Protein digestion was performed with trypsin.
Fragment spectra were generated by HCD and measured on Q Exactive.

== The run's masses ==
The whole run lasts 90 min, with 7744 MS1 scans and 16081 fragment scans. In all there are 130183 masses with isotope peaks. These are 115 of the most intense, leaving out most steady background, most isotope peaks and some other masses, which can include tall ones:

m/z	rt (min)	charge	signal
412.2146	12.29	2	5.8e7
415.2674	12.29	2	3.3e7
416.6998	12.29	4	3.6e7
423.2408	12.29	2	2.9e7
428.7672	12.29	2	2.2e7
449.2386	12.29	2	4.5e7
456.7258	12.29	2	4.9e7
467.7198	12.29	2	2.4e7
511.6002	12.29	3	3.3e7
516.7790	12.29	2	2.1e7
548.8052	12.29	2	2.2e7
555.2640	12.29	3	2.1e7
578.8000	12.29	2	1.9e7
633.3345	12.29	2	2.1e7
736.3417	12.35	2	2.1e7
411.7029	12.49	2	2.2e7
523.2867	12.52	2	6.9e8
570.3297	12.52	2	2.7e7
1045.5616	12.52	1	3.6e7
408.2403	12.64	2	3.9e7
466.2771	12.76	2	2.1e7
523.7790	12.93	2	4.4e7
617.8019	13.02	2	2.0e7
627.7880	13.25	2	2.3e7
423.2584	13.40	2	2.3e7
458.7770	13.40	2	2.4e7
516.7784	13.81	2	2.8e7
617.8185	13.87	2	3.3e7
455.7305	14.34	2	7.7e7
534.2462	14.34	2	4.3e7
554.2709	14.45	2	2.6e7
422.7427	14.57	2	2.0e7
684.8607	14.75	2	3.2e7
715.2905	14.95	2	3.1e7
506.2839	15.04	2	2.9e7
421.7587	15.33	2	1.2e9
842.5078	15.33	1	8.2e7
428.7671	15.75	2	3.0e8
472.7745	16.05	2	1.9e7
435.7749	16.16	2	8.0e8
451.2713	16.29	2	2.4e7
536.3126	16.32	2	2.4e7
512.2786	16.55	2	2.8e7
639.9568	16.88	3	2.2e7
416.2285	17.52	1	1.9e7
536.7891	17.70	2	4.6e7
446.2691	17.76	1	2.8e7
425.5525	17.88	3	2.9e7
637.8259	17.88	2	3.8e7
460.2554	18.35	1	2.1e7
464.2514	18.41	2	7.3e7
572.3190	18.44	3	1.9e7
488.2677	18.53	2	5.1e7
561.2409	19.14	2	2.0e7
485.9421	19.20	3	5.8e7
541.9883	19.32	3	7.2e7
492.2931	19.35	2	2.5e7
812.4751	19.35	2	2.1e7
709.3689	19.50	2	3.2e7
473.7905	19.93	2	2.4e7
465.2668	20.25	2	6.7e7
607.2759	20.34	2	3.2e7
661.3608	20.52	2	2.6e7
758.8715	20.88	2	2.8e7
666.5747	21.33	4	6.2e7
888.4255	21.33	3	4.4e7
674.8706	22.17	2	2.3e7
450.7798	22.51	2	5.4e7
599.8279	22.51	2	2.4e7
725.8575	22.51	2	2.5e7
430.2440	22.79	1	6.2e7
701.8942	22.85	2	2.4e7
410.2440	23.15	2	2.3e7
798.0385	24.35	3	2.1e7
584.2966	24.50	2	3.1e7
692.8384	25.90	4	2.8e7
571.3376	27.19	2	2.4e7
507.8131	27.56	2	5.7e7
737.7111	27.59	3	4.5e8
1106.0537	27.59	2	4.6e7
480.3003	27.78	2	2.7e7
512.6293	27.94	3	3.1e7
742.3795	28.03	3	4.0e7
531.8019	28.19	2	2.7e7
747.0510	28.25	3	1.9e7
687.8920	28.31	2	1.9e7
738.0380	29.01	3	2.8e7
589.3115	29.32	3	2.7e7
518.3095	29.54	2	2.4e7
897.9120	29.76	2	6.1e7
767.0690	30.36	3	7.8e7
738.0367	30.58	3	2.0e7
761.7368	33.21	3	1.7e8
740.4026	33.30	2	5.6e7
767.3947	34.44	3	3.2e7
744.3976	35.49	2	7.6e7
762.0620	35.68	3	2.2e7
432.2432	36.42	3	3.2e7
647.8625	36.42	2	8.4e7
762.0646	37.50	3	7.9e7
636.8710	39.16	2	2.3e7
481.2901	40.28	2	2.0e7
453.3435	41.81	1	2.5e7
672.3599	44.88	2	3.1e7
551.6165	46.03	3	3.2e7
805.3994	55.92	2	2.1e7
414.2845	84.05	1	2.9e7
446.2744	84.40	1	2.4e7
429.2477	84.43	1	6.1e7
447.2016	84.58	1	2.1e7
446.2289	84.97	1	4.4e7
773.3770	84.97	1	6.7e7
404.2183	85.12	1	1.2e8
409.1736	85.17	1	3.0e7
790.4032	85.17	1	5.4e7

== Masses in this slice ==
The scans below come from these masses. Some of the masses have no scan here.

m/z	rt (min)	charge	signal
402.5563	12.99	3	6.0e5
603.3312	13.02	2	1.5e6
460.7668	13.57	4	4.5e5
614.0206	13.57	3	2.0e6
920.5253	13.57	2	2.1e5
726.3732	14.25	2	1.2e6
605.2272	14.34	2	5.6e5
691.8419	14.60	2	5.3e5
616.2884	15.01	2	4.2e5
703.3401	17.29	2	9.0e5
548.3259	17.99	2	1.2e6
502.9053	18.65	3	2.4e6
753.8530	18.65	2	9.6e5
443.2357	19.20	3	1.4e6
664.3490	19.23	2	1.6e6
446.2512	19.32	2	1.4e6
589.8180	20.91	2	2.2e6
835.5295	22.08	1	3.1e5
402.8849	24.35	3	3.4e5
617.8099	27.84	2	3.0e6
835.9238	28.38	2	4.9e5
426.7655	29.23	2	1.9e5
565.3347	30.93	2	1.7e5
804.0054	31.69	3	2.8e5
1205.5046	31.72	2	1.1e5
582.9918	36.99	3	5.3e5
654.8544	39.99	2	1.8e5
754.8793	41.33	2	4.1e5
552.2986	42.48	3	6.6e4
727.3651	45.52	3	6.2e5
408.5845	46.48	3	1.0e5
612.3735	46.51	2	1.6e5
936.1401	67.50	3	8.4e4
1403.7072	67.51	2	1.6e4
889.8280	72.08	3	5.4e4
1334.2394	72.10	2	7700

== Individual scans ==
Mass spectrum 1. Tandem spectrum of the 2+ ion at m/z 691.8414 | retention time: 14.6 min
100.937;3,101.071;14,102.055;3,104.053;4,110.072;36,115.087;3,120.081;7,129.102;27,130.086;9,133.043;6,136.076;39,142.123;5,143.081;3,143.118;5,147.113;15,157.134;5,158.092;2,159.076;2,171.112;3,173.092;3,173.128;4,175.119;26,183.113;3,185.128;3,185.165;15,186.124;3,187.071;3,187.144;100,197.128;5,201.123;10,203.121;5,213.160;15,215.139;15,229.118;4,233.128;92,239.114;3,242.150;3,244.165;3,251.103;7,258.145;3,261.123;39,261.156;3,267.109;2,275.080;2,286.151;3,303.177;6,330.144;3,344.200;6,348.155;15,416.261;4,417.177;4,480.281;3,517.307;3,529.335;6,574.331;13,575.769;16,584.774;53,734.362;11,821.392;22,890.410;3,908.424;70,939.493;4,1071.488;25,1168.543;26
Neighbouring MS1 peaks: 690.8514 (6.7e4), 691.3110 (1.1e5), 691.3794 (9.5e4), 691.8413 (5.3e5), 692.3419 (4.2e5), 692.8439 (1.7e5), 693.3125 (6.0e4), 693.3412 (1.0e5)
Candidate: TIPYSSC[Carbamidomethyl]GTIQR
Conf.: 99%
Fragment assignments: 175.119 is y1 | 303.177 is y2 | 416.261 is y3 | 517.307 is y4 | 574.331 is y5 | 734.362 is y6 | 821.392 is y7 | 908.424 is y8 | 1071.488 is y9 | 1168.543 is y10 | 584.774 is y10++ | 215.139 is b2 | 158.092 is y1-NH3 | 286.151 is y2-NH3 | 890.410 is y8-H2O | 575.769 is y10-H2O++ | 197.128 is b2-H2O | 187.144 is a2 | 159.076 is int. GT | 233.128 is int. PY-CO | 242.150 is int. IQ | 251.103 is int. YS | 261.123 is int. PY | 330.144 is int. PYS-H2O | 348.155 is int. PYS | 101.071 is imm. Q | 133.043 is imm. C(cam) | 136.076 is imm. Y

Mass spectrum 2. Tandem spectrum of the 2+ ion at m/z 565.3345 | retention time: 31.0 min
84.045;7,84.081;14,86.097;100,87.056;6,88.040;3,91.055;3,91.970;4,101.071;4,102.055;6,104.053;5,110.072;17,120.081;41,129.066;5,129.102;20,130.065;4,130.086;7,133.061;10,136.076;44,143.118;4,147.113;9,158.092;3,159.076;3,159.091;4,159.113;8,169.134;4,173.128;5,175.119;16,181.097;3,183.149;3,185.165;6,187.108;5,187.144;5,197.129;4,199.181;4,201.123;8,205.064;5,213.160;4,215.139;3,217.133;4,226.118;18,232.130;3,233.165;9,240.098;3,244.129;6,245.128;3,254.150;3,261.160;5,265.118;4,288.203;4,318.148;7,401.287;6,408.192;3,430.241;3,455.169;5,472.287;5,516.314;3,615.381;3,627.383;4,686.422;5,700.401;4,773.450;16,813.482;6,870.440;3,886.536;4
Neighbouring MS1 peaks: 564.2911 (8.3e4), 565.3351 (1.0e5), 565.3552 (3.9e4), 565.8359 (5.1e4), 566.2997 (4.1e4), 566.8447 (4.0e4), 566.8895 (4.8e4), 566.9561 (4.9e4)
Candidate: GSVISAVDLIR
Conf.: 99%
Fragment assignments: 175.119 is y1 | 288.203 is y2 | 401.287 is y3 | 516.314 is y4 | 615.381 is y5 | 686.422 is y6 | 773.450 is y7 | 886.536 is y8 | 244.129 is b3 | 158.092 is y1-NH3 | 226.118 is b3-H2O | 86.097 is imm. L/I | 88.040 is imm. D

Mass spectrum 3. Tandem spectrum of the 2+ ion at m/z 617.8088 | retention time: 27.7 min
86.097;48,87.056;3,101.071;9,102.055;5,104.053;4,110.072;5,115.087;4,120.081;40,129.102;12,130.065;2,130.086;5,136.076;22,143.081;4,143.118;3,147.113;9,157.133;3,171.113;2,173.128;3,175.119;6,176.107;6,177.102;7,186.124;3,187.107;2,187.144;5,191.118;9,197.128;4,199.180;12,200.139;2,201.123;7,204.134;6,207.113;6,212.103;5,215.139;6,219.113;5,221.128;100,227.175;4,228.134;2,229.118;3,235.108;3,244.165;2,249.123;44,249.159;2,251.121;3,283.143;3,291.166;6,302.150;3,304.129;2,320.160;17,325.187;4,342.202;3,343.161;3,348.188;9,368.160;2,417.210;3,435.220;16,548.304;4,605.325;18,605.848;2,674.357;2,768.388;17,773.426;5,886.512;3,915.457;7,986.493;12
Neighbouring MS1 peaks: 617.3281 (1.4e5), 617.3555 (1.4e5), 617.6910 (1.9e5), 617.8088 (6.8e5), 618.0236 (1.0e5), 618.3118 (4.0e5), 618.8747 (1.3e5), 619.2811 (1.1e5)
Candidate: TFAFYGLSGSGK
Conf.: 99%
Fragment assignments: 147.113 is y1 | 204.134 is y2 | 291.166 is y3 | 348.188 is y4 | 435.220 is y5 | 548.304 is y6 | 605.325 is y7 | 768.388 is y8 | 915.457 is y9 | 986.493 is y10 | 249.123 is b2 | 320.160 is b3 | 129.102 is y1-H2O | 130.086 is y1-NH3 | 186.124 is y2-H2O | 187.107 is y2-NH3 | 417.210 is y5-H2O | 302.150 is b3-H2O | 221.128 is a2 | 143.118 is int. GL-CO | 171.113 is int. GL | 173.128 is int. LS-CO | 191.118 is int. FA-CO | 201.123 is int. LS | 219.113 is int. FA | 368.160 is int. FYG | 86.097 is imm. L/I | 120.081 is imm. F | 136.076 is imm. Y

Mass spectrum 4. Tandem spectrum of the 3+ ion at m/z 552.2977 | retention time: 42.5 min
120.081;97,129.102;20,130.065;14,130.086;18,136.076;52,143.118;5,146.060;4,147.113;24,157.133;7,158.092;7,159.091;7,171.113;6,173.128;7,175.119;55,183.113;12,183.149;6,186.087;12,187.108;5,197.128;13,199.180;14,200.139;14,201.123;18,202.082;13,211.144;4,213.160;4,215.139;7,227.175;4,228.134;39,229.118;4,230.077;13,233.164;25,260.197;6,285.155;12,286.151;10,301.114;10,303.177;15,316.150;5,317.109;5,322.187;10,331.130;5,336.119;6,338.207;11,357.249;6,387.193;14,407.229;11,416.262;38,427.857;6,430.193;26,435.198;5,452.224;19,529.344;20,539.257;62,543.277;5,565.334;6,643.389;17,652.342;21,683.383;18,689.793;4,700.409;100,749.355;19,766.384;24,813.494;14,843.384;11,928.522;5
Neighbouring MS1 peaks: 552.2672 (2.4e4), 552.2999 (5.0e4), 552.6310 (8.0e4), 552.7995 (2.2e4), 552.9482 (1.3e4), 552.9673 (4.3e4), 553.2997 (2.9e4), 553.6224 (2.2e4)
Candidate: unidentified

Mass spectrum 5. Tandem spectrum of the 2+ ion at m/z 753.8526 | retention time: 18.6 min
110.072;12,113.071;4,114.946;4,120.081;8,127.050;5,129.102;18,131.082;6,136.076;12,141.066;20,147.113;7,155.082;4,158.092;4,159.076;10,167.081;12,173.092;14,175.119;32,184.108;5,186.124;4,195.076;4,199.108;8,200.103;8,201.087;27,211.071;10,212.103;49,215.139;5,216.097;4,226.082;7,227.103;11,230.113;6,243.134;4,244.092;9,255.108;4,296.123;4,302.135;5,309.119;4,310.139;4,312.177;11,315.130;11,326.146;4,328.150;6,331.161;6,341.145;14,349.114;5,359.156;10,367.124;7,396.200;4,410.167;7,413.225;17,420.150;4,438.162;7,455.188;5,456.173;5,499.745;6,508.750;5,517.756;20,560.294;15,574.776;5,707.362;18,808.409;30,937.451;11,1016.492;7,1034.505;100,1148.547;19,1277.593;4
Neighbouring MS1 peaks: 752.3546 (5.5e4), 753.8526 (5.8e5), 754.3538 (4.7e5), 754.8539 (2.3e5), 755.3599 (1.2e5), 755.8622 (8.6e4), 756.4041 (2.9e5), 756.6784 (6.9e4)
Candidate: GTAENPETFFTHR
Conf.: 99%
Fragment assignments: 175.119 is y1 | 312.177 is y2 | 413.225 is y3 | 560.294 is y4 | 707.362 is y5 | 808.409 is y6 | 937.451 is y7 | 1034.505 is y8 | 517.756 is y8++ | 1148.547 is y9 | 574.776 is y9++ | 1277.593 is y10 | 159.076 is b2 | 230.113 is b3 | 359.156 is b4 | 158.092 is y1-NH3 | 396.200 is y3-NH3 | 1016.492 is y8-H2O | 508.750 is y8-H2O++ | 141.066 is b2-H2O | 212.103 is b3-H2O | 341.145 is b4-H2O | 455.188 is b5-H2O | 456.173 is b5-NH3 | 131.082 is a2 | 331.161 is a4 | 155.082 is int. TA-H2O | 173.092 is int. TA | 199.108 is int. PE-CO | 201.087 is int. AE | 216.097 is int. EN-CO | 226.082 is int. EN-H2O | 227.103 is int. PE | 244.092 is int. EN | 302.135 is int. TAE | 310.139 is int. PET-H2O | 315.130 is int. AEN | 328.150 is int. PET | 110.072 is imm. H | 120.081 is imm. F

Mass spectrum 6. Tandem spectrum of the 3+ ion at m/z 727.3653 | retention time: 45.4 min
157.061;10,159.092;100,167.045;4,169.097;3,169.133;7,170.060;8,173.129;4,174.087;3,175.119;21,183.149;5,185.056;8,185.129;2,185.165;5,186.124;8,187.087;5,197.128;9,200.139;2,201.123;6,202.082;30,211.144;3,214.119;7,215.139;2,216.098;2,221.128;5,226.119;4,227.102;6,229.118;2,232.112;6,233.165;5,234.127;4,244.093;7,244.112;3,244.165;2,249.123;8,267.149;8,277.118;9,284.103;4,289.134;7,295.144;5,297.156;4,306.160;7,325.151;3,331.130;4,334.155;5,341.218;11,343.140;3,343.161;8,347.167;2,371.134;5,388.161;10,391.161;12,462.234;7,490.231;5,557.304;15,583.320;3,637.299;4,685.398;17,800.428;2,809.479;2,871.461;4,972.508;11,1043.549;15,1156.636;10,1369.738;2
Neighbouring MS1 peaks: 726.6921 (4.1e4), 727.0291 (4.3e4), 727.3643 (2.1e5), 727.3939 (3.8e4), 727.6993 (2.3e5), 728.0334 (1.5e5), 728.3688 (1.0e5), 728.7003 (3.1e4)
Candidate: SNWFFENVIATADKPLGDR
Conf.: 99%
Fragment assignments: 175.119 is y1 | 347.167 is y3 | 174.087 is y3++ | 557.304 is y5 | 685.398 is y6 | 800.428 is y7 | 871.461 is y8 | 972.508 is y9 | 1043.549 is y10 | 1156.636 is y11 | 1369.738 is y13 | 202.082 is b2 | 388.161 is b3 | 185.056 is b2-NH3 | 371.134 is b3-NH3 | 183.149 is int. PL-CO | 185.129 is int. IA | 186.124 is int. NV-CO | 211.144 is int. PL | 214.119 is int. NV | 216.098 is int. EN-CO | 244.093 is int. EN | 249.123 is int. FE-CO | 267.149 is int. FF-CO | 277.118 is int. FE | 295.144 is int. FF | 306.160 is int. WF-CO | 325.151 is int. ENV-H2O | 334.155 is int. WF | 343.161 is int. ENV | 391.161 is int. FEN | 490.231 is int. FENV | 159.092 is imm. W

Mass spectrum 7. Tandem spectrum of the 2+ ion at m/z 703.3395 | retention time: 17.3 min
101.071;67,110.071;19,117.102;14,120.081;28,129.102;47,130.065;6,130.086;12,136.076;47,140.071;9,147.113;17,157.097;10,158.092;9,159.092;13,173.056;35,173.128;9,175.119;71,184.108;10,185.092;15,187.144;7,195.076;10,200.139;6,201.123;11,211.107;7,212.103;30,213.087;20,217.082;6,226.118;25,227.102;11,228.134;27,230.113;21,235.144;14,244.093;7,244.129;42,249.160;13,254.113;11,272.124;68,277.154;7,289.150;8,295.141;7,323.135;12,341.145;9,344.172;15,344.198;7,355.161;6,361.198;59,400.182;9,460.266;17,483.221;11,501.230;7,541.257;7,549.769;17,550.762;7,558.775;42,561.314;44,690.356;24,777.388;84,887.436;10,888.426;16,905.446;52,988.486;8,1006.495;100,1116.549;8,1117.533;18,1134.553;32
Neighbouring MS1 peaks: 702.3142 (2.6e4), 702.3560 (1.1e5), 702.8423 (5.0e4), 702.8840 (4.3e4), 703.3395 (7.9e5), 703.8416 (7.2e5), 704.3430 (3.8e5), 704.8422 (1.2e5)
Candidate: DGVQTQSETVWR
Conf.: 99%
Fragment assignments: 175.119 is y1 | 361.198 is y2 | 460.266 is y3 | 561.314 is y4 | 690.356 is y5 | 777.388 is y6 | 905.446 is y7 | 1006.495 is y8 | 1134.553 is y9 | 173.056 is b2 | 272.124 is b3 | 400.182 is b4 | 501.230 is b5 | 158.092 is y1-NH3 | 344.172 is y2-NH3 | 887.436 is y7-H2O | 888.426 is y7-NH3 | 988.486 is y8-H2O | 1116.549 is y9-H2O | 1117.533 is y9-NH3 | 558.775 is y9-H2O++ | 254.113 is b3-H2O | 483.221 is b5-H2O | 244.129 is a3 | 129.102 is int. GV-CO | 157.097 is int. GV | 173.128 is int. TV-CO | 200.139 is int. VQ-CO | 201.123 is int. TV | 212.103 is int. QT-H2O | 217.082 is int. SE | 228.134 is int. VQ | 230.113 is int. QT | 101.071 is imm. Q | 159.092 is imm. W

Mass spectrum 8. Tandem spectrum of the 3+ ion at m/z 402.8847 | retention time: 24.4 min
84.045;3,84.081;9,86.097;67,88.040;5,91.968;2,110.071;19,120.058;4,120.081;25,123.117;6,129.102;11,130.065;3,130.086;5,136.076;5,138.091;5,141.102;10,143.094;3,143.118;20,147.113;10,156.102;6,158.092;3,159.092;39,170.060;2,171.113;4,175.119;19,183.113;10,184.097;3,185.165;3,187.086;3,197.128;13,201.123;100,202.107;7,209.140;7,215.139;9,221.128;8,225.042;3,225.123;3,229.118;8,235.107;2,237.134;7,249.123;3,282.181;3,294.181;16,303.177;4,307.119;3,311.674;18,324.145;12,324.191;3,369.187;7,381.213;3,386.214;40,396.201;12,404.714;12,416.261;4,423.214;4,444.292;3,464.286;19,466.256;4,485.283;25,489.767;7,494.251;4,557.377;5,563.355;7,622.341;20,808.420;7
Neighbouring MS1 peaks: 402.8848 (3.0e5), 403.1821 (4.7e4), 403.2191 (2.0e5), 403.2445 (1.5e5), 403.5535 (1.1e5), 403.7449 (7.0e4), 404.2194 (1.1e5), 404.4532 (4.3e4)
Candidate: DLGIWHVPNR
Conf.: 99%
Fragment assignments: 175.119 is y1 | 386.214 is y3 | 485.283 is y4 | 622.341 is y5 | 311.674 is y5++ | 808.420 is y6 | 404.714 is y6++ | 489.767 is y8++ | 229.118 is b2 | 158.092 is y1-NH3 | 369.187 is y3-NH3 | 396.201 is y6-NH3++ | 381.213 is b4-H2O | 88.040 is a1 | 201.123 is a2 | 143.118 is int. LG-CO | 171.113 is int. LG | 197.128 is int. VP | 209.140 is int. HV-CO | 237.134 is int. HV | 324.145 is int. WH | 423.214 is int. WHV | 494.251 is int. GIWH | 86.097 is imm. L/I | 110.071 is imm. H | 159.092 is imm. W

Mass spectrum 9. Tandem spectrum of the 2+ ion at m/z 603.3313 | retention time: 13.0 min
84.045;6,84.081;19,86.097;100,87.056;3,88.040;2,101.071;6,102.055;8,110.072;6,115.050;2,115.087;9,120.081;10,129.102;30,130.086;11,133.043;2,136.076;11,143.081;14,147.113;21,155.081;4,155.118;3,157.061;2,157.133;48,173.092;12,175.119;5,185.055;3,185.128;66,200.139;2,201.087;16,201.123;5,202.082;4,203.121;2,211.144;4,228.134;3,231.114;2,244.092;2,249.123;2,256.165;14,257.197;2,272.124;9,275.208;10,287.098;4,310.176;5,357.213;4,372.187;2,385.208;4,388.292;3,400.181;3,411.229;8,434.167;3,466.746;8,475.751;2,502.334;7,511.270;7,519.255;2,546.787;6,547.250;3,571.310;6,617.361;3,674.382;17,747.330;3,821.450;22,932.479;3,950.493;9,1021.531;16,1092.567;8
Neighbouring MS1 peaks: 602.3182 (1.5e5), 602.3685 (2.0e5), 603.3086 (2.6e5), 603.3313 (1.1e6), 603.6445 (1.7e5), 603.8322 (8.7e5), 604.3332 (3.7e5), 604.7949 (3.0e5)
Candidate: IAAEFGDNIKK
Conf.: 99%
Fragment assignments: 147.113 is y1 | 275.208 is y2 | 388.292 is y3 | 502.334 is y4 | 617.361 is y5 | 674.382 is y6 | 821.450 is y7 | 411.229 is y7++ | 950.493 is y8 | 475.751 is y8++ | 1021.531 is y9 | 511.270 is y9++ | 1092.567 is y10 | 546.787 is y10++ | 185.128 is b2 | 256.165 is b3 | 385.208 is b4 | 129.102 is y1-H2O | 130.086 is y1-NH3 | 257.197 is y2-H2O | 932.479 is y8-H2O | 466.746 is y8-H2O++ | 157.133 is a2 | 357.213 is a4 | 115.087 is int. AA-CO | 143.081 is int. AA | 173.092 is int. AE-CO | 200.139 is int. NI-CO | 201.087 is int. AE | 228.134 is int. NI | 272.124 is int. AAE | 287.098 is int. GDN | 400.181 is int. GDNI | 434.167 is int. FGDN | 84.045 is imm. E-H2O | 84.081 is imm. K-NH3 | 86.097 is imm. L/I | 87.056 is imm. N | 88.040 is imm. D | 102.055 is imm. E | 120.081 is imm. F

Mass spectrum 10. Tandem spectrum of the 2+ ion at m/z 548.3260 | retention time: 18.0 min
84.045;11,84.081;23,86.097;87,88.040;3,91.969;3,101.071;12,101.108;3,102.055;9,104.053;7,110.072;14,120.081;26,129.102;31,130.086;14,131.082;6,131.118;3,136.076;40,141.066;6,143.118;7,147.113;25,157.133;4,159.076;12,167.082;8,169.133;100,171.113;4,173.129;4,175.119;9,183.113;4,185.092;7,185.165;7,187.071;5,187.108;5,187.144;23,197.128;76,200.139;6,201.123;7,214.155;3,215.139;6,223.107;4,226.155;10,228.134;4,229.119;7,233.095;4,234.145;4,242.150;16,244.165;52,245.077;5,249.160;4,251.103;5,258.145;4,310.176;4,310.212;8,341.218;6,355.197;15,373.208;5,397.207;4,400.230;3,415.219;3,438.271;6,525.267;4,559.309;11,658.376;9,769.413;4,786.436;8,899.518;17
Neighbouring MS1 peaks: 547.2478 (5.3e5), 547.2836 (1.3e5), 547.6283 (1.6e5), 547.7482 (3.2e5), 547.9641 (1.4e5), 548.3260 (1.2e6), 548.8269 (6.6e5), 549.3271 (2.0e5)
Candidate: PVIQVSVEPK
Conf.: 99%
Fragment assignments: 147.113 is y1 | 244.165 is y2 | 373.208 is y3 | 559.309 is y5 | 658.376 is y6 | 786.436 is y7 | 899.518 is y8 | 197.128 is b2 | 310.212 is b3 | 438.271 is b4 | 129.102 is y1-H2O | 130.086 is y1-NH3 | 226.155 is y2-H2O | 355.197 is y3-H2O | 769.413 is y7-NH3 | 169.133 is a2 | 187.108 is int. VS | 200.139 is int. QV-CO | 201.123 is int. VE-CO | 214.155 is int. IQ-CO | 228.134 is int. QV | 229.119 is int. VE | 242.150 is int. IQ | 341.218 is int. VIQ | 415.219 is int. VSVE | 84.045 is imm. E-H2O | 84.081 is imm. K-NH3 | 86.097 is imm. L/I | 101.071 is imm. Q | 101.108 is imm. K | 102.055 is imm. E

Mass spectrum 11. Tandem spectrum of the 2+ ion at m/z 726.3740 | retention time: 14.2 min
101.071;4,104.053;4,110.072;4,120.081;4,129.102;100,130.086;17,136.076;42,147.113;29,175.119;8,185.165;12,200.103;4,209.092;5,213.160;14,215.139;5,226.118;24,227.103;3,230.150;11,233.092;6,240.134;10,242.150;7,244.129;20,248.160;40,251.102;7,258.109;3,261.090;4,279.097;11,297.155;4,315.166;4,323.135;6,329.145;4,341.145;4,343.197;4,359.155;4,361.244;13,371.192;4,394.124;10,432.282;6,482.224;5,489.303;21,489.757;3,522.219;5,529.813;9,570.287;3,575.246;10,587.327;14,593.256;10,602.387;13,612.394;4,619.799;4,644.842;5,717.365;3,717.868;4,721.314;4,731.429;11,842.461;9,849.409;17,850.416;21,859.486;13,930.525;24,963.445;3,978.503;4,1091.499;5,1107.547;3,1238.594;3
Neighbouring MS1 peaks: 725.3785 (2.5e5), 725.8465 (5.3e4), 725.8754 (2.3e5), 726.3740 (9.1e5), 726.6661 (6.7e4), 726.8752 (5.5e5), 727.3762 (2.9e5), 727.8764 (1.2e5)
Candidate: no reliable match

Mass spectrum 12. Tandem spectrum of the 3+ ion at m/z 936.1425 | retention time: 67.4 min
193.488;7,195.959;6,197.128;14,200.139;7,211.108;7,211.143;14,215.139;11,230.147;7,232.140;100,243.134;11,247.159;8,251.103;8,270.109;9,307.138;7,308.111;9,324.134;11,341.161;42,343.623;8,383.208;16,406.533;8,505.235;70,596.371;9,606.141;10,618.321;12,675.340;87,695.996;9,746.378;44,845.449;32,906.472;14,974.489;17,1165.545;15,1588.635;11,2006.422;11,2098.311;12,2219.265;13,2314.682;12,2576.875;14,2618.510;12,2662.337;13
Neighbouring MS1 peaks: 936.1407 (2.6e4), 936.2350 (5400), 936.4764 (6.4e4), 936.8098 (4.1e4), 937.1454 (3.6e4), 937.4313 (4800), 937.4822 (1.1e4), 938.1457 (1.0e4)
Candidate: IPSYNALFSGDPVWATLEVAGLGTDGR
Conf.: 90%
Fragment assignments: 232.140 is y2 | 505.235 is y5 | 618.321 is y6 | 675.340 is y7 | 746.378 is y8 | 845.449 is y9 | 974.489 is y10 | 211.143 is b2 | 906.472 is b8 | 1165.545 is b11 | 197.128 is int. PV | 215.139 is int. TL | 243.134 is int. LE | 251.103 is int. SY | 270.109 is int. GDP | 383.208 is int. PVW

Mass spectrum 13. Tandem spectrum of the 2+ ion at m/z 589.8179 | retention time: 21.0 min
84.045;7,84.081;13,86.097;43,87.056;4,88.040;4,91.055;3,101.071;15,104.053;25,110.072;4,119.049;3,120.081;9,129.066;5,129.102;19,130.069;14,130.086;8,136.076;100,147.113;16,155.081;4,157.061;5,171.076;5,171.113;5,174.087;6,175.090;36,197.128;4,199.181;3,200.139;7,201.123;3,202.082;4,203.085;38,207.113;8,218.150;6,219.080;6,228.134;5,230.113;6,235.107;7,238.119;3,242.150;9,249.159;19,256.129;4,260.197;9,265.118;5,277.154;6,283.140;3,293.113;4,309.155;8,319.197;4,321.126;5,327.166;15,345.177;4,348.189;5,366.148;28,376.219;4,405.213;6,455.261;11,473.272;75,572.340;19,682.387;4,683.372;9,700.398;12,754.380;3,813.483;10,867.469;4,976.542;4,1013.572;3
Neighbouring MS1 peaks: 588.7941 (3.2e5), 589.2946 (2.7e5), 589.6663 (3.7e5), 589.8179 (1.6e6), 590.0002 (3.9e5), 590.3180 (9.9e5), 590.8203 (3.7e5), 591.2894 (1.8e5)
Candidate: MAYLQVPGTAK
Conf.: 99%
Fragment assignments: 147.113 is y1 | 218.150 is y2 | 319.197 is y3 | 376.219 is y4 | 473.272 is y5 | 572.340 is y6 | 700.398 is y7 | 813.483 is y8 | 976.542 is y9 | 203.085 is b2 | 366.148 is b3 | 129.102 is y1-H2O | 130.086 is y1-NH3 | 200.139 is y2-H2O | 201.123 is y2-NH3 | 455.261 is y5-H2O | 228.134 is y5-H2O++ | 682.387 is y7-H2O | 683.372 is y7-NH3 | 175.090 is a2 | 155.081 is int. PG | 197.128 is int. VP | 207.113 is int. AY-CO | 230.113 is int. GTA | 235.107 is int. AY | 238.119 is int. PGT-H2O | 242.150 is int. LQ | 249.159 is int. YL-CO | 256.129 is int. PGT | 277.154 is int. YL | 327.166 is int. PGTA | 348.189 is int. AYL | 405.213 is int. YLQ | 84.045 is imm. Q-NH3 | 84.081 is imm. K-NH3 | 86.097 is imm. L/I | 101.071 is imm. Q | 104.053 is imm. M | 136.076 is imm. Y

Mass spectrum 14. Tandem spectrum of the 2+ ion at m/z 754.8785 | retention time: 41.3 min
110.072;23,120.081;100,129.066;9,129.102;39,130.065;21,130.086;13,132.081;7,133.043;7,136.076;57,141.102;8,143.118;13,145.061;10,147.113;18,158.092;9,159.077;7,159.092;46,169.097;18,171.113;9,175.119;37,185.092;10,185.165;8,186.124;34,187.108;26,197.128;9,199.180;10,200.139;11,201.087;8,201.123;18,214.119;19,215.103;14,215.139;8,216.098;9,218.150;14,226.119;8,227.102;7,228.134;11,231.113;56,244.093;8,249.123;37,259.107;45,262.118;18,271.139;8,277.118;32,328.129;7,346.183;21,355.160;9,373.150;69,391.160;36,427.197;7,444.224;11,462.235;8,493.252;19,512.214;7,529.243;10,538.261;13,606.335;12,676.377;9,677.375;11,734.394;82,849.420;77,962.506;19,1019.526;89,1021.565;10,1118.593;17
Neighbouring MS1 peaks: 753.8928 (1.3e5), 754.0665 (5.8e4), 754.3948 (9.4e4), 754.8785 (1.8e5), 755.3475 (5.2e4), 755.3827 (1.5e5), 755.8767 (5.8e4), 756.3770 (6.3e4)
Candidate: EFNVGLN[Deamidated]GALFGNR
Conf.: 99%
Fragment assignments: 175.119 is y1 | 346.183 is y3 | 493.252 is y4 | 606.335 is y5 | 677.375 is y6 | 734.394 is y7 | 849.420 is y8 | 962.506 is y9 | 1019.526 is y10 | 1118.593 is y11 | 277.118 is b2 | 391.160 is b3 | 158.092 is y1-NH3 | 259.107 is b2-H2O | 373.150 is b3-H2O | 529.243 is b5-H2O | 249.123 is a2 | 129.066 is int. GA | 143.118 is int. GL-CO | 171.113 is int. GL | 186.124 is int. NV-CO | 214.119 is int. NV | 244.093 is int. N[Deamidated]GA | 262.118 is int. FN | 271.139 is int. NVG | 120.081 is imm. F

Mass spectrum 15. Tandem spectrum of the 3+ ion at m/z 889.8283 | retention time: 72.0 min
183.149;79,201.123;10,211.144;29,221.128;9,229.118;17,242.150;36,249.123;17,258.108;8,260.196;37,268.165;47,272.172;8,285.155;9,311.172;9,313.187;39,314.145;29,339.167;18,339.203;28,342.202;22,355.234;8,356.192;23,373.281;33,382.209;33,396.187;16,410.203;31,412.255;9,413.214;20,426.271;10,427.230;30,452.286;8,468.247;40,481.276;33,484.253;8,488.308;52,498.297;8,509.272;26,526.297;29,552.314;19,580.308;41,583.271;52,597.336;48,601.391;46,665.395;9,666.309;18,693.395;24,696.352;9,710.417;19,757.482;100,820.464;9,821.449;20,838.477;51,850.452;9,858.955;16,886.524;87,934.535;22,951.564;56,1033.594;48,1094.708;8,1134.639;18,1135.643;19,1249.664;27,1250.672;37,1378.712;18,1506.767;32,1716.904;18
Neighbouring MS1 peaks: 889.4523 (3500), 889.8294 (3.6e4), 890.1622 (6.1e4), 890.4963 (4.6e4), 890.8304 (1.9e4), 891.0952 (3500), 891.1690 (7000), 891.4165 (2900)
Candidate: LGANAVALQLPIGAEDTFEGVIDLLK
Conf.: 99%
Fragment assignments: 260.196 is y2 | 373.281 is y3 | 488.308 is y4 | 601.391 is y5 | 757.482 is y7 | 886.524 is y8 | 1033.594 is y9 | 1134.639 is y10 | 1249.664 is y11 | 1378.712 is y12 | 1506.767 is y14 | 1716.904 is y16 | 858.955 is y16++ | 242.150 is b3 | 356.192 is b4 | 427.230 is b5 | 526.297 is b6 | 597.336 is b7 | 710.417 is b8 | 838.477 is b9 | 951.564 is b10 | 339.167 is b4-NH3 | 410.203 is b5-NH3 | 509.272 is b6-NH3 | 580.308 is b7-NH3 | 693.395 is b8-NH3 | 820.464 is b9-H2O | 821.449 is b9-NH3 | 934.535 is b10-NH3 | 183.149 is int. LP-CO | 201.123 is int. ID-CO | 211.144 is int. LP | 221.128 is int. TF-CO | 229.118 is int. ID | 249.123 is int. TF | 258.108 is int. GAE | 268.165 is int. PIG | 285.155 is int. NAV | 313.187 is int. ALQ | 314.145 is int. GANA | 339.203 is int. QLP | 342.202 is int. IDL | 355.234 is int. LQL | 412.255 is int. VALQ | 426.271 is int. ALQL | 452.286 is int. LQLP | 468.247 is int. PIGAE | 583.271 is int. PIGAED | 1135.643 is y10 M+1 | 1250.672 is y11 M+1

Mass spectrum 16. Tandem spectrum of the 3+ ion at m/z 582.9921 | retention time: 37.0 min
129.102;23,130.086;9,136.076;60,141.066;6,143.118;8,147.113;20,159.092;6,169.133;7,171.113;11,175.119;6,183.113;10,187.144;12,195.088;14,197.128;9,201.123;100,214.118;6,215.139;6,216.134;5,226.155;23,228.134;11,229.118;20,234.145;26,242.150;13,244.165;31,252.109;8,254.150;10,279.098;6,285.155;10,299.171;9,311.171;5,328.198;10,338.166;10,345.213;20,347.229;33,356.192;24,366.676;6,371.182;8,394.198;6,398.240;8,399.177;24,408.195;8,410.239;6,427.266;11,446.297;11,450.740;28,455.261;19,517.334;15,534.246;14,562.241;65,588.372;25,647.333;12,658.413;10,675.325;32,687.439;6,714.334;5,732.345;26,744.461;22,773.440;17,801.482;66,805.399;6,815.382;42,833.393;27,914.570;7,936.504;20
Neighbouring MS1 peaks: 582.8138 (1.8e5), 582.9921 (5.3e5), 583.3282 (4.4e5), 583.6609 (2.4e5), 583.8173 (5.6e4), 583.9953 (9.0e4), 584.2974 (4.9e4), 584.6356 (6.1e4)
Candidate: HGGFYLGTIGGVAAVLSK
Conf.: 99%
Fragment assignments: 147.113 is y1 | 234.145 is y2 | 347.229 is y3 | 446.297 is y4 | 517.334 is y5 | 588.372 is y6 | 687.439 is y7 | 744.461 is y8 | 801.482 is y9 | 914.570 is y10 | 195.088 is b2 | 252.109 is b3 | 399.177 is b4 | 562.241 is b5 | 675.325 is b6 | 338.166 is b6++ | 732.345 is b7 | 366.676 is b7++ | 833.393 is b8 | 129.102 is y1-H2O | 130.086 is y1-NH3 | 216.134 is y2-H2O | 215.139 is y4-NH3++ | 714.334 is b7-H2O | 815.382 is b8-H2O | 408.195 is b8-H2O++ | 371.182 is a4 | 534.246 is a5 | 647.333 is a6 | 805.399 is a8 | 143.118 is int. LG-CO | 171.113 is int. LG | 183.113 is int. LS-H2O | 201.123 is int. LS | 214.118 is int. GGV | 228.134 is int. IGG | 242.150 is int. VAA | 285.155 is int. GGVA | 299.171 is int. GVAA | 136.076 is imm. Y

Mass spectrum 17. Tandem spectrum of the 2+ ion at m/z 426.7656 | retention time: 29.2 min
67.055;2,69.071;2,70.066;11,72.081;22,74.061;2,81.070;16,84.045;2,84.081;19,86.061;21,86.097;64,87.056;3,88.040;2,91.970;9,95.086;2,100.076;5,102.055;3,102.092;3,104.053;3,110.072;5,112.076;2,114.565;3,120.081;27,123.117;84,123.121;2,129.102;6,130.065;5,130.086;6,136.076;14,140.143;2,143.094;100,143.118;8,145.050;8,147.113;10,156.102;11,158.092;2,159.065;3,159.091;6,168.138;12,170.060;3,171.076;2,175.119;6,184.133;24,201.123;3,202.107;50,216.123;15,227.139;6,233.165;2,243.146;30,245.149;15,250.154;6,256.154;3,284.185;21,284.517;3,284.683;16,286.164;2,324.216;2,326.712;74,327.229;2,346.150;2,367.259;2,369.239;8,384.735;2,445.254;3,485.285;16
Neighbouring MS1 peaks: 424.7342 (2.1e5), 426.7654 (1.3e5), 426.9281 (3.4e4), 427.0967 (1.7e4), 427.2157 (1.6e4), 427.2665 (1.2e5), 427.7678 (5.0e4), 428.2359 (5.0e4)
Candidate: not identified

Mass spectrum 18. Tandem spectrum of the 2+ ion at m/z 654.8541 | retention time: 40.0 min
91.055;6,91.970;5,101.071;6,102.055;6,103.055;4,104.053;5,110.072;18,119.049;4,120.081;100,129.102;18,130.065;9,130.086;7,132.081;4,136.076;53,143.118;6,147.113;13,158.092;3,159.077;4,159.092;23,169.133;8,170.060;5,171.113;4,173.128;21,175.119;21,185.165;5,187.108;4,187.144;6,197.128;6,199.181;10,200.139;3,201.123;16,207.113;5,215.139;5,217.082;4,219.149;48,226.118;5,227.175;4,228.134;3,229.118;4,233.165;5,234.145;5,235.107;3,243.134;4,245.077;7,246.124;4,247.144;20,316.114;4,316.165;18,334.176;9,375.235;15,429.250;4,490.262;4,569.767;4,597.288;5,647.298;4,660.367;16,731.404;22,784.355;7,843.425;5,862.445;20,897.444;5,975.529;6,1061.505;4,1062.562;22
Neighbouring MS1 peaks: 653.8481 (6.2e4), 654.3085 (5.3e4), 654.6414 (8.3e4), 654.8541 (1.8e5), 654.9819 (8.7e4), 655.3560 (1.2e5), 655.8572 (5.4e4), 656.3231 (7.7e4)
Candidate: FVSIMAGLDSIR
Conf.: 99%
Fragment assignments: 175.119 is y1 | 375.235 is y3 | 490.262 is y4 | 660.367 is y6 | 731.404 is y7 | 862.445 is y8 | 975.529 is y9 | 1062.562 is y10 | 247.144 is b2 | 334.176 is b3 | 158.092 is y1-NH3 | 316.165 is b3-H2O | 429.250 is b4-H2O | 219.149 is a2 | 143.118 is int. GL-CO | 171.113 is int. GL | 173.128 is int. SI-CO | 187.108 is int. VS | 201.123 is int. SI | 229.118 is int. LD | 104.053 is imm. M | 120.081 is imm. F

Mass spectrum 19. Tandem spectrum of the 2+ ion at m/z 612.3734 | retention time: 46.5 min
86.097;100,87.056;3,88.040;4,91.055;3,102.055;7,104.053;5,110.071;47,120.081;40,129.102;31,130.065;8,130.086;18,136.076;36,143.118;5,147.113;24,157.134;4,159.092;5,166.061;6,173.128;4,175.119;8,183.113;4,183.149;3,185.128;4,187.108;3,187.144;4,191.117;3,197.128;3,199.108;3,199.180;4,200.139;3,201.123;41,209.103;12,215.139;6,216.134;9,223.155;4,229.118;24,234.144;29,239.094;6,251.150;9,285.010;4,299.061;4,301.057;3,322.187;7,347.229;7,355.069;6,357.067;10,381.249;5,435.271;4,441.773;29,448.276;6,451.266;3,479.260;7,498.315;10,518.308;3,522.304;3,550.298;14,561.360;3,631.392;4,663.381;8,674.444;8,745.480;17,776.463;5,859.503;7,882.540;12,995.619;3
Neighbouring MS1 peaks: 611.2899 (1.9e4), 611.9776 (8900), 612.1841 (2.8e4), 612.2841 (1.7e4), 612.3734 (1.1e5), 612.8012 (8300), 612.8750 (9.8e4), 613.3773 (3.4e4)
Candidate: DIIHALLTLSK
Conf.: 99%
Fragment assignments: 147.113 is y1 | 234.144 is y2 | 347.229 is y3 | 448.276 is y4 | 561.360 is y5 | 674.444 is y6 | 745.480 is y7 | 882.540 is y8 | 441.773 is y8++ | 995.619 is y9 | 498.315 is y9++ | 229.118 is b2 | 479.260 is b4 | 550.298 is b5 | 663.381 is b6 | 776.463 is b7 | 129.102 is y1-H2O | 130.086 is y1-NH3 | 216.134 is y2-H2O | 859.503 is b8-H2O | 88.040 is a1 | 201.123 is a2 | 451.266 is a4 | 522.304 is a5 | 157.134 is int. AL-CO | 185.128 is int. AL | 187.144 is int. LT-CO | 197.128 is int. LT-H2O | 209.103 is int. HA | 215.139 is int. LT | 223.155 is int. IH-CO | 251.150 is int. IH | 322.187 is int. IHA | 435.271 is int. IIHA | 86.097 is imm. L/I | 110.071 is imm. H

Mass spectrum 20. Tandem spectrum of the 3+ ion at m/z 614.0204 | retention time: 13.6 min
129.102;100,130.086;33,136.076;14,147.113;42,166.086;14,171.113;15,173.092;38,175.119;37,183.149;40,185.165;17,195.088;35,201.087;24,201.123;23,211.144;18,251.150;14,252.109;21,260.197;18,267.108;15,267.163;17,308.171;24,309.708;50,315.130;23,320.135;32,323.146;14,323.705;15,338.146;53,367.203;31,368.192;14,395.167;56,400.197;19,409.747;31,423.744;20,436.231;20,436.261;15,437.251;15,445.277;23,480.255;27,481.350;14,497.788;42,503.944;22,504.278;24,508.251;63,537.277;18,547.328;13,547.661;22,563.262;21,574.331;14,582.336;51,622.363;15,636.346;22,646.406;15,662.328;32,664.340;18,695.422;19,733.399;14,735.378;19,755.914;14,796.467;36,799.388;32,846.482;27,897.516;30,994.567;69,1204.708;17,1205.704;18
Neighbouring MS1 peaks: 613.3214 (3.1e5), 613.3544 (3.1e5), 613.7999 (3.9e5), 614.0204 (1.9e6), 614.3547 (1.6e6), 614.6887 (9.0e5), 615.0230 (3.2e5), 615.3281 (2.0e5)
Candidate: AEHGIKPLPTTLHNAIK
Conf.: 99%
Fragment assignments: 147.113 is y1 | 260.197 is y2 | 445.277 is y4 | 582.336 is y5 | 695.422 is y6 | 796.467 is y7 | 897.516 is y8 | 994.567 is y9 | 497.788 is y9++ | 1204.708 is y11 | 547.328 is y15+++ | 201.087 is b2 | 338.146 is b3 | 395.167 is b4 | 508.251 is b5 | 636.346 is b6 | 733.399 is b7 | 367.203 is b7++ | 846.482 is b8 | 423.744 is b8++ | 129.102 is y1-H2O | 130.086 is y1-NH3 | 320.135 is b3-H2O | 173.092 is a2 | 480.255 is a5 | 171.113 is int. GI | 183.149 is int. PL-CO | 195.088 is int. HG | 211.144 is int. PL | 251.150 is int. LH | 252.109 is int. HN | 267.108 is int. EH | 308.171 is int. HGI | 323.146 is int. HNA | 436.231 is int. LHNA | 664.340 is int. PTTLHN | 547.661 is y15+++ M+1 | 1205.704 is y11 M+1

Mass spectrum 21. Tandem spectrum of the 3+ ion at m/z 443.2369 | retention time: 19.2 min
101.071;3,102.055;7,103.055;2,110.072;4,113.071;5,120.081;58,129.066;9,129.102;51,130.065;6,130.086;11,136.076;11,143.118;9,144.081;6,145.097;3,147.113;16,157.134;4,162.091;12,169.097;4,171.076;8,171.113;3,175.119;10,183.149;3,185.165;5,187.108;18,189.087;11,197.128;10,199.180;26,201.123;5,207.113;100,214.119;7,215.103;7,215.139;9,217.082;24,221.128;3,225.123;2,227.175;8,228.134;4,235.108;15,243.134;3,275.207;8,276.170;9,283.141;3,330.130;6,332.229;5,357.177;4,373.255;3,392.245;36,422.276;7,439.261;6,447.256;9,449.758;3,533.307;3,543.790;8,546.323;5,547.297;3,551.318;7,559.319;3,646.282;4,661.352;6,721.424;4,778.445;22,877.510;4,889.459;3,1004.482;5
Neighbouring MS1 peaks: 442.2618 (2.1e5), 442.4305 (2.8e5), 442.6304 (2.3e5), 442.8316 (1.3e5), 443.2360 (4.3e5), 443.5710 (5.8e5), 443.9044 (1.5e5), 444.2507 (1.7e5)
Candidate: SFTDVGGIEFKK
Conf.: 99%
Fragment assignments: 147.113 is y1 | 275.207 is y2 | 422.276 is y3 | 551.318 is y4 | 721.424 is y6 | 778.445 is y7 | 877.510 is y8 | 439.261 is y8++ | 547.297 is y10++ | 235.108 is b2 | 129.102 is y1-H2O | 130.086 is y1-NH3 | 533.307 is y4-H2O | 646.282 is b7-H2O | 207.113 is a2 | 214.119 is int. VGG | 228.134 is int. GGI | 357.177 is int. GGIE | 102.055 is imm. E | 120.081 is imm. F

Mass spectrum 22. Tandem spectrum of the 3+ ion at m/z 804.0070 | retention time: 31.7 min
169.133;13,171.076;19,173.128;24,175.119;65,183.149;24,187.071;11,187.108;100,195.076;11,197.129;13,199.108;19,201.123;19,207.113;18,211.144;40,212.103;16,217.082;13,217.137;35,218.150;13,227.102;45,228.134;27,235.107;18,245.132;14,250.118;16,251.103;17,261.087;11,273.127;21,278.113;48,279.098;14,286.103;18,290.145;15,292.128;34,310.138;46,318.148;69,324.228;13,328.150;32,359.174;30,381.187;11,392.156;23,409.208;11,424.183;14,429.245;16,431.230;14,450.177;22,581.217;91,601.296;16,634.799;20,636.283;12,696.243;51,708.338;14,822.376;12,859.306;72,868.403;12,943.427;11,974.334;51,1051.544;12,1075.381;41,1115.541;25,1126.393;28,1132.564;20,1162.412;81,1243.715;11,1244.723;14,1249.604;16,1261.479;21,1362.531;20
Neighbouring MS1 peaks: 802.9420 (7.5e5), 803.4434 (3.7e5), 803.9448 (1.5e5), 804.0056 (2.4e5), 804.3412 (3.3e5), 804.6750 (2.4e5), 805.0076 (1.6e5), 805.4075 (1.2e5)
Candidate: SVMINYNPETVSTDYDMC[Carbamidomethyl]DR
Conf.: 99%
Fragment assignments: 175.119 is y1 | 290.145 is y2 | 450.177 is y3 | 581.217 is y4 | 696.243 is y5 | 859.306 is y6 | 974.334 is y7 | 1075.381 is y8 | 1162.412 is y9 | 1261.479 is y10 | 1362.531 is y11 | 187.108 is b2 | 318.148 is b3 | 431.230 is b4 | 708.338 is b6 | 822.376 is b7 | 173.128 is int. TV-CO | 199.108 is int. PE-CO | 201.123 is int. TV | 212.103 is int. NP | 217.082 is int. TD | 217.137 is int. MI-CO | 227.102 is int. PE | 228.134 is int. IN | 245.132 is int. MI | 250.118 is int. NY-CO | 251.103 is int. DY-CO | 278.113 is int. NY | 279.098 is int. DY | 310.138 is int. PET-H2O | 328.150 is int. PET | 359.174 is int. MIN | 392.156 is int. NYN

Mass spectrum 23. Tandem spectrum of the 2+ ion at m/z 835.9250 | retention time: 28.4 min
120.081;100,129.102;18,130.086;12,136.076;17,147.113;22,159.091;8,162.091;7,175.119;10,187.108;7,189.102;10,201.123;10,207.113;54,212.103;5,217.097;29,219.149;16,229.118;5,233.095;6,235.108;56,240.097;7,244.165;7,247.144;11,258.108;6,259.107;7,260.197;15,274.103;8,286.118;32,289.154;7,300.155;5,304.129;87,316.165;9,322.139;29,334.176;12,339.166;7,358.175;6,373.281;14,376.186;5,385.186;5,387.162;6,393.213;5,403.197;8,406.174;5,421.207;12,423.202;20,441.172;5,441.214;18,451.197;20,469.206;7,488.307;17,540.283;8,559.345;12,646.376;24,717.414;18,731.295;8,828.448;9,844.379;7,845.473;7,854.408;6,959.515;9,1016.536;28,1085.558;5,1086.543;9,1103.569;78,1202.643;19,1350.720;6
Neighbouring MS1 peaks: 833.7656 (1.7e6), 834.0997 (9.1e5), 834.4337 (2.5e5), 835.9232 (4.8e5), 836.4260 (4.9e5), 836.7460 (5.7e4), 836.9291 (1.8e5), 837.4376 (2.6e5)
Candidate: FSSFVSGNQASADLLK
Conf.: 99%
Fragment assignments: 147.113 is y1 | 260.197 is y2 | 373.281 is y3 | 488.307 is y4 | 559.345 is y5 | 646.376 is y6 | 717.414 is y7 | 845.473 is y8 | 959.515 is y9 | 1016.536 is y10 | 1103.569 is y11 | 1202.643 is y12 | 235.108 is b2 | 322.139 is b3 | 469.206 is b4 | 129.102 is y1-H2O | 130.086 is y1-NH3 | 828.448 is y8-NH3 | 1085.558 is y11-H2O | 1086.543 is y11-NH3 | 217.097 is b2-H2O | 304.129 is b3-H2O | 451.197 is b4-H2O | 207.113 is a2 | 441.214 is a4 | 187.108 is int. VS | 201.123 is int. DL-CO | 219.149 is int. FV-CO | 229.118 is int. DL | 247.144 is int. FV | 274.103 is int. SAD | 300.155 is int. ADL | 316.165 is int. SFV-H2O | 334.176 is int. SFV | 387.162 is int. SGNQ | 421.207 is int. SSFV | 120.081 is imm. F

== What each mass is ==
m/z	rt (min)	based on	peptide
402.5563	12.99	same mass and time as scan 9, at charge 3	IAAEFGDNIKK
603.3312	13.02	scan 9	IAAEFGDNIKK
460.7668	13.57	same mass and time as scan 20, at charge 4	AEHGIKPLPTTLHNAIK
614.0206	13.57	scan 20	AEHGIKPLPTTLHNAIK
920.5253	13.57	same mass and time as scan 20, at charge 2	AEHGIKPLPTTLHNAIK
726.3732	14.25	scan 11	not assigned
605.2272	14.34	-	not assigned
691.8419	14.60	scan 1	TIPYSSC[Carbamidomethyl]GTIQR
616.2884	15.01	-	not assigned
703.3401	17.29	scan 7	DGVQTQSETVWR
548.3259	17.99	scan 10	PVIQVSVEPK
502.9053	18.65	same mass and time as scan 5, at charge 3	GTAENPETFFTHR
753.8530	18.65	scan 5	GTAENPETFFTHR
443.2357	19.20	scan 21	SFTDVGGIEFKK
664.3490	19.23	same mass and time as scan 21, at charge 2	SFTDVGGIEFKK
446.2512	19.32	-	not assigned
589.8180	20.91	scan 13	MAYLQVPGTAK
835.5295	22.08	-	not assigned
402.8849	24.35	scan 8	DLGIWHVPNR
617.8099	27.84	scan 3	TFAFYGLSGSGK
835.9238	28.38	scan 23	FSSFVSGNQASADLLK
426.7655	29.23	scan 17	not assigned
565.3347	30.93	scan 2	GSVISAVDLIR
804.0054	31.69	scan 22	SVMINYNPETVSTDYDMC[Carbamidomethyl]DR
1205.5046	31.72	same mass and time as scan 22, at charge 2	SVMINYNPETVSTDYDMC[Carbamidomethyl]DR
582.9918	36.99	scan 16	HGGFYLGTIGGVAAVLSK
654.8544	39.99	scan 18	FVSIMAGLDSIR
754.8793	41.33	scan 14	EFNVGLN[Deamidated]GALFGNR
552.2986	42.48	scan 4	not assigned
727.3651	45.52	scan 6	SNWFFENVIATADKPLGDR
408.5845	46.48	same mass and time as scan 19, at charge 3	DIIHALLTLSK
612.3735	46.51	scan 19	DIIHALLTLSK
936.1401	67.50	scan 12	IPSYNALFSGDPVWATLEVAGLGTDGR
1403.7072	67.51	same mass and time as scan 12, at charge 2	IPSYNALFSGDPVWATLEVAGLGTDGR
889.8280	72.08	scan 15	LGANAVALQLPIGAEDTFEGVIDLLK
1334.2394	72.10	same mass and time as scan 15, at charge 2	LGANAVALQLPIGAEDTFEGVIDLLK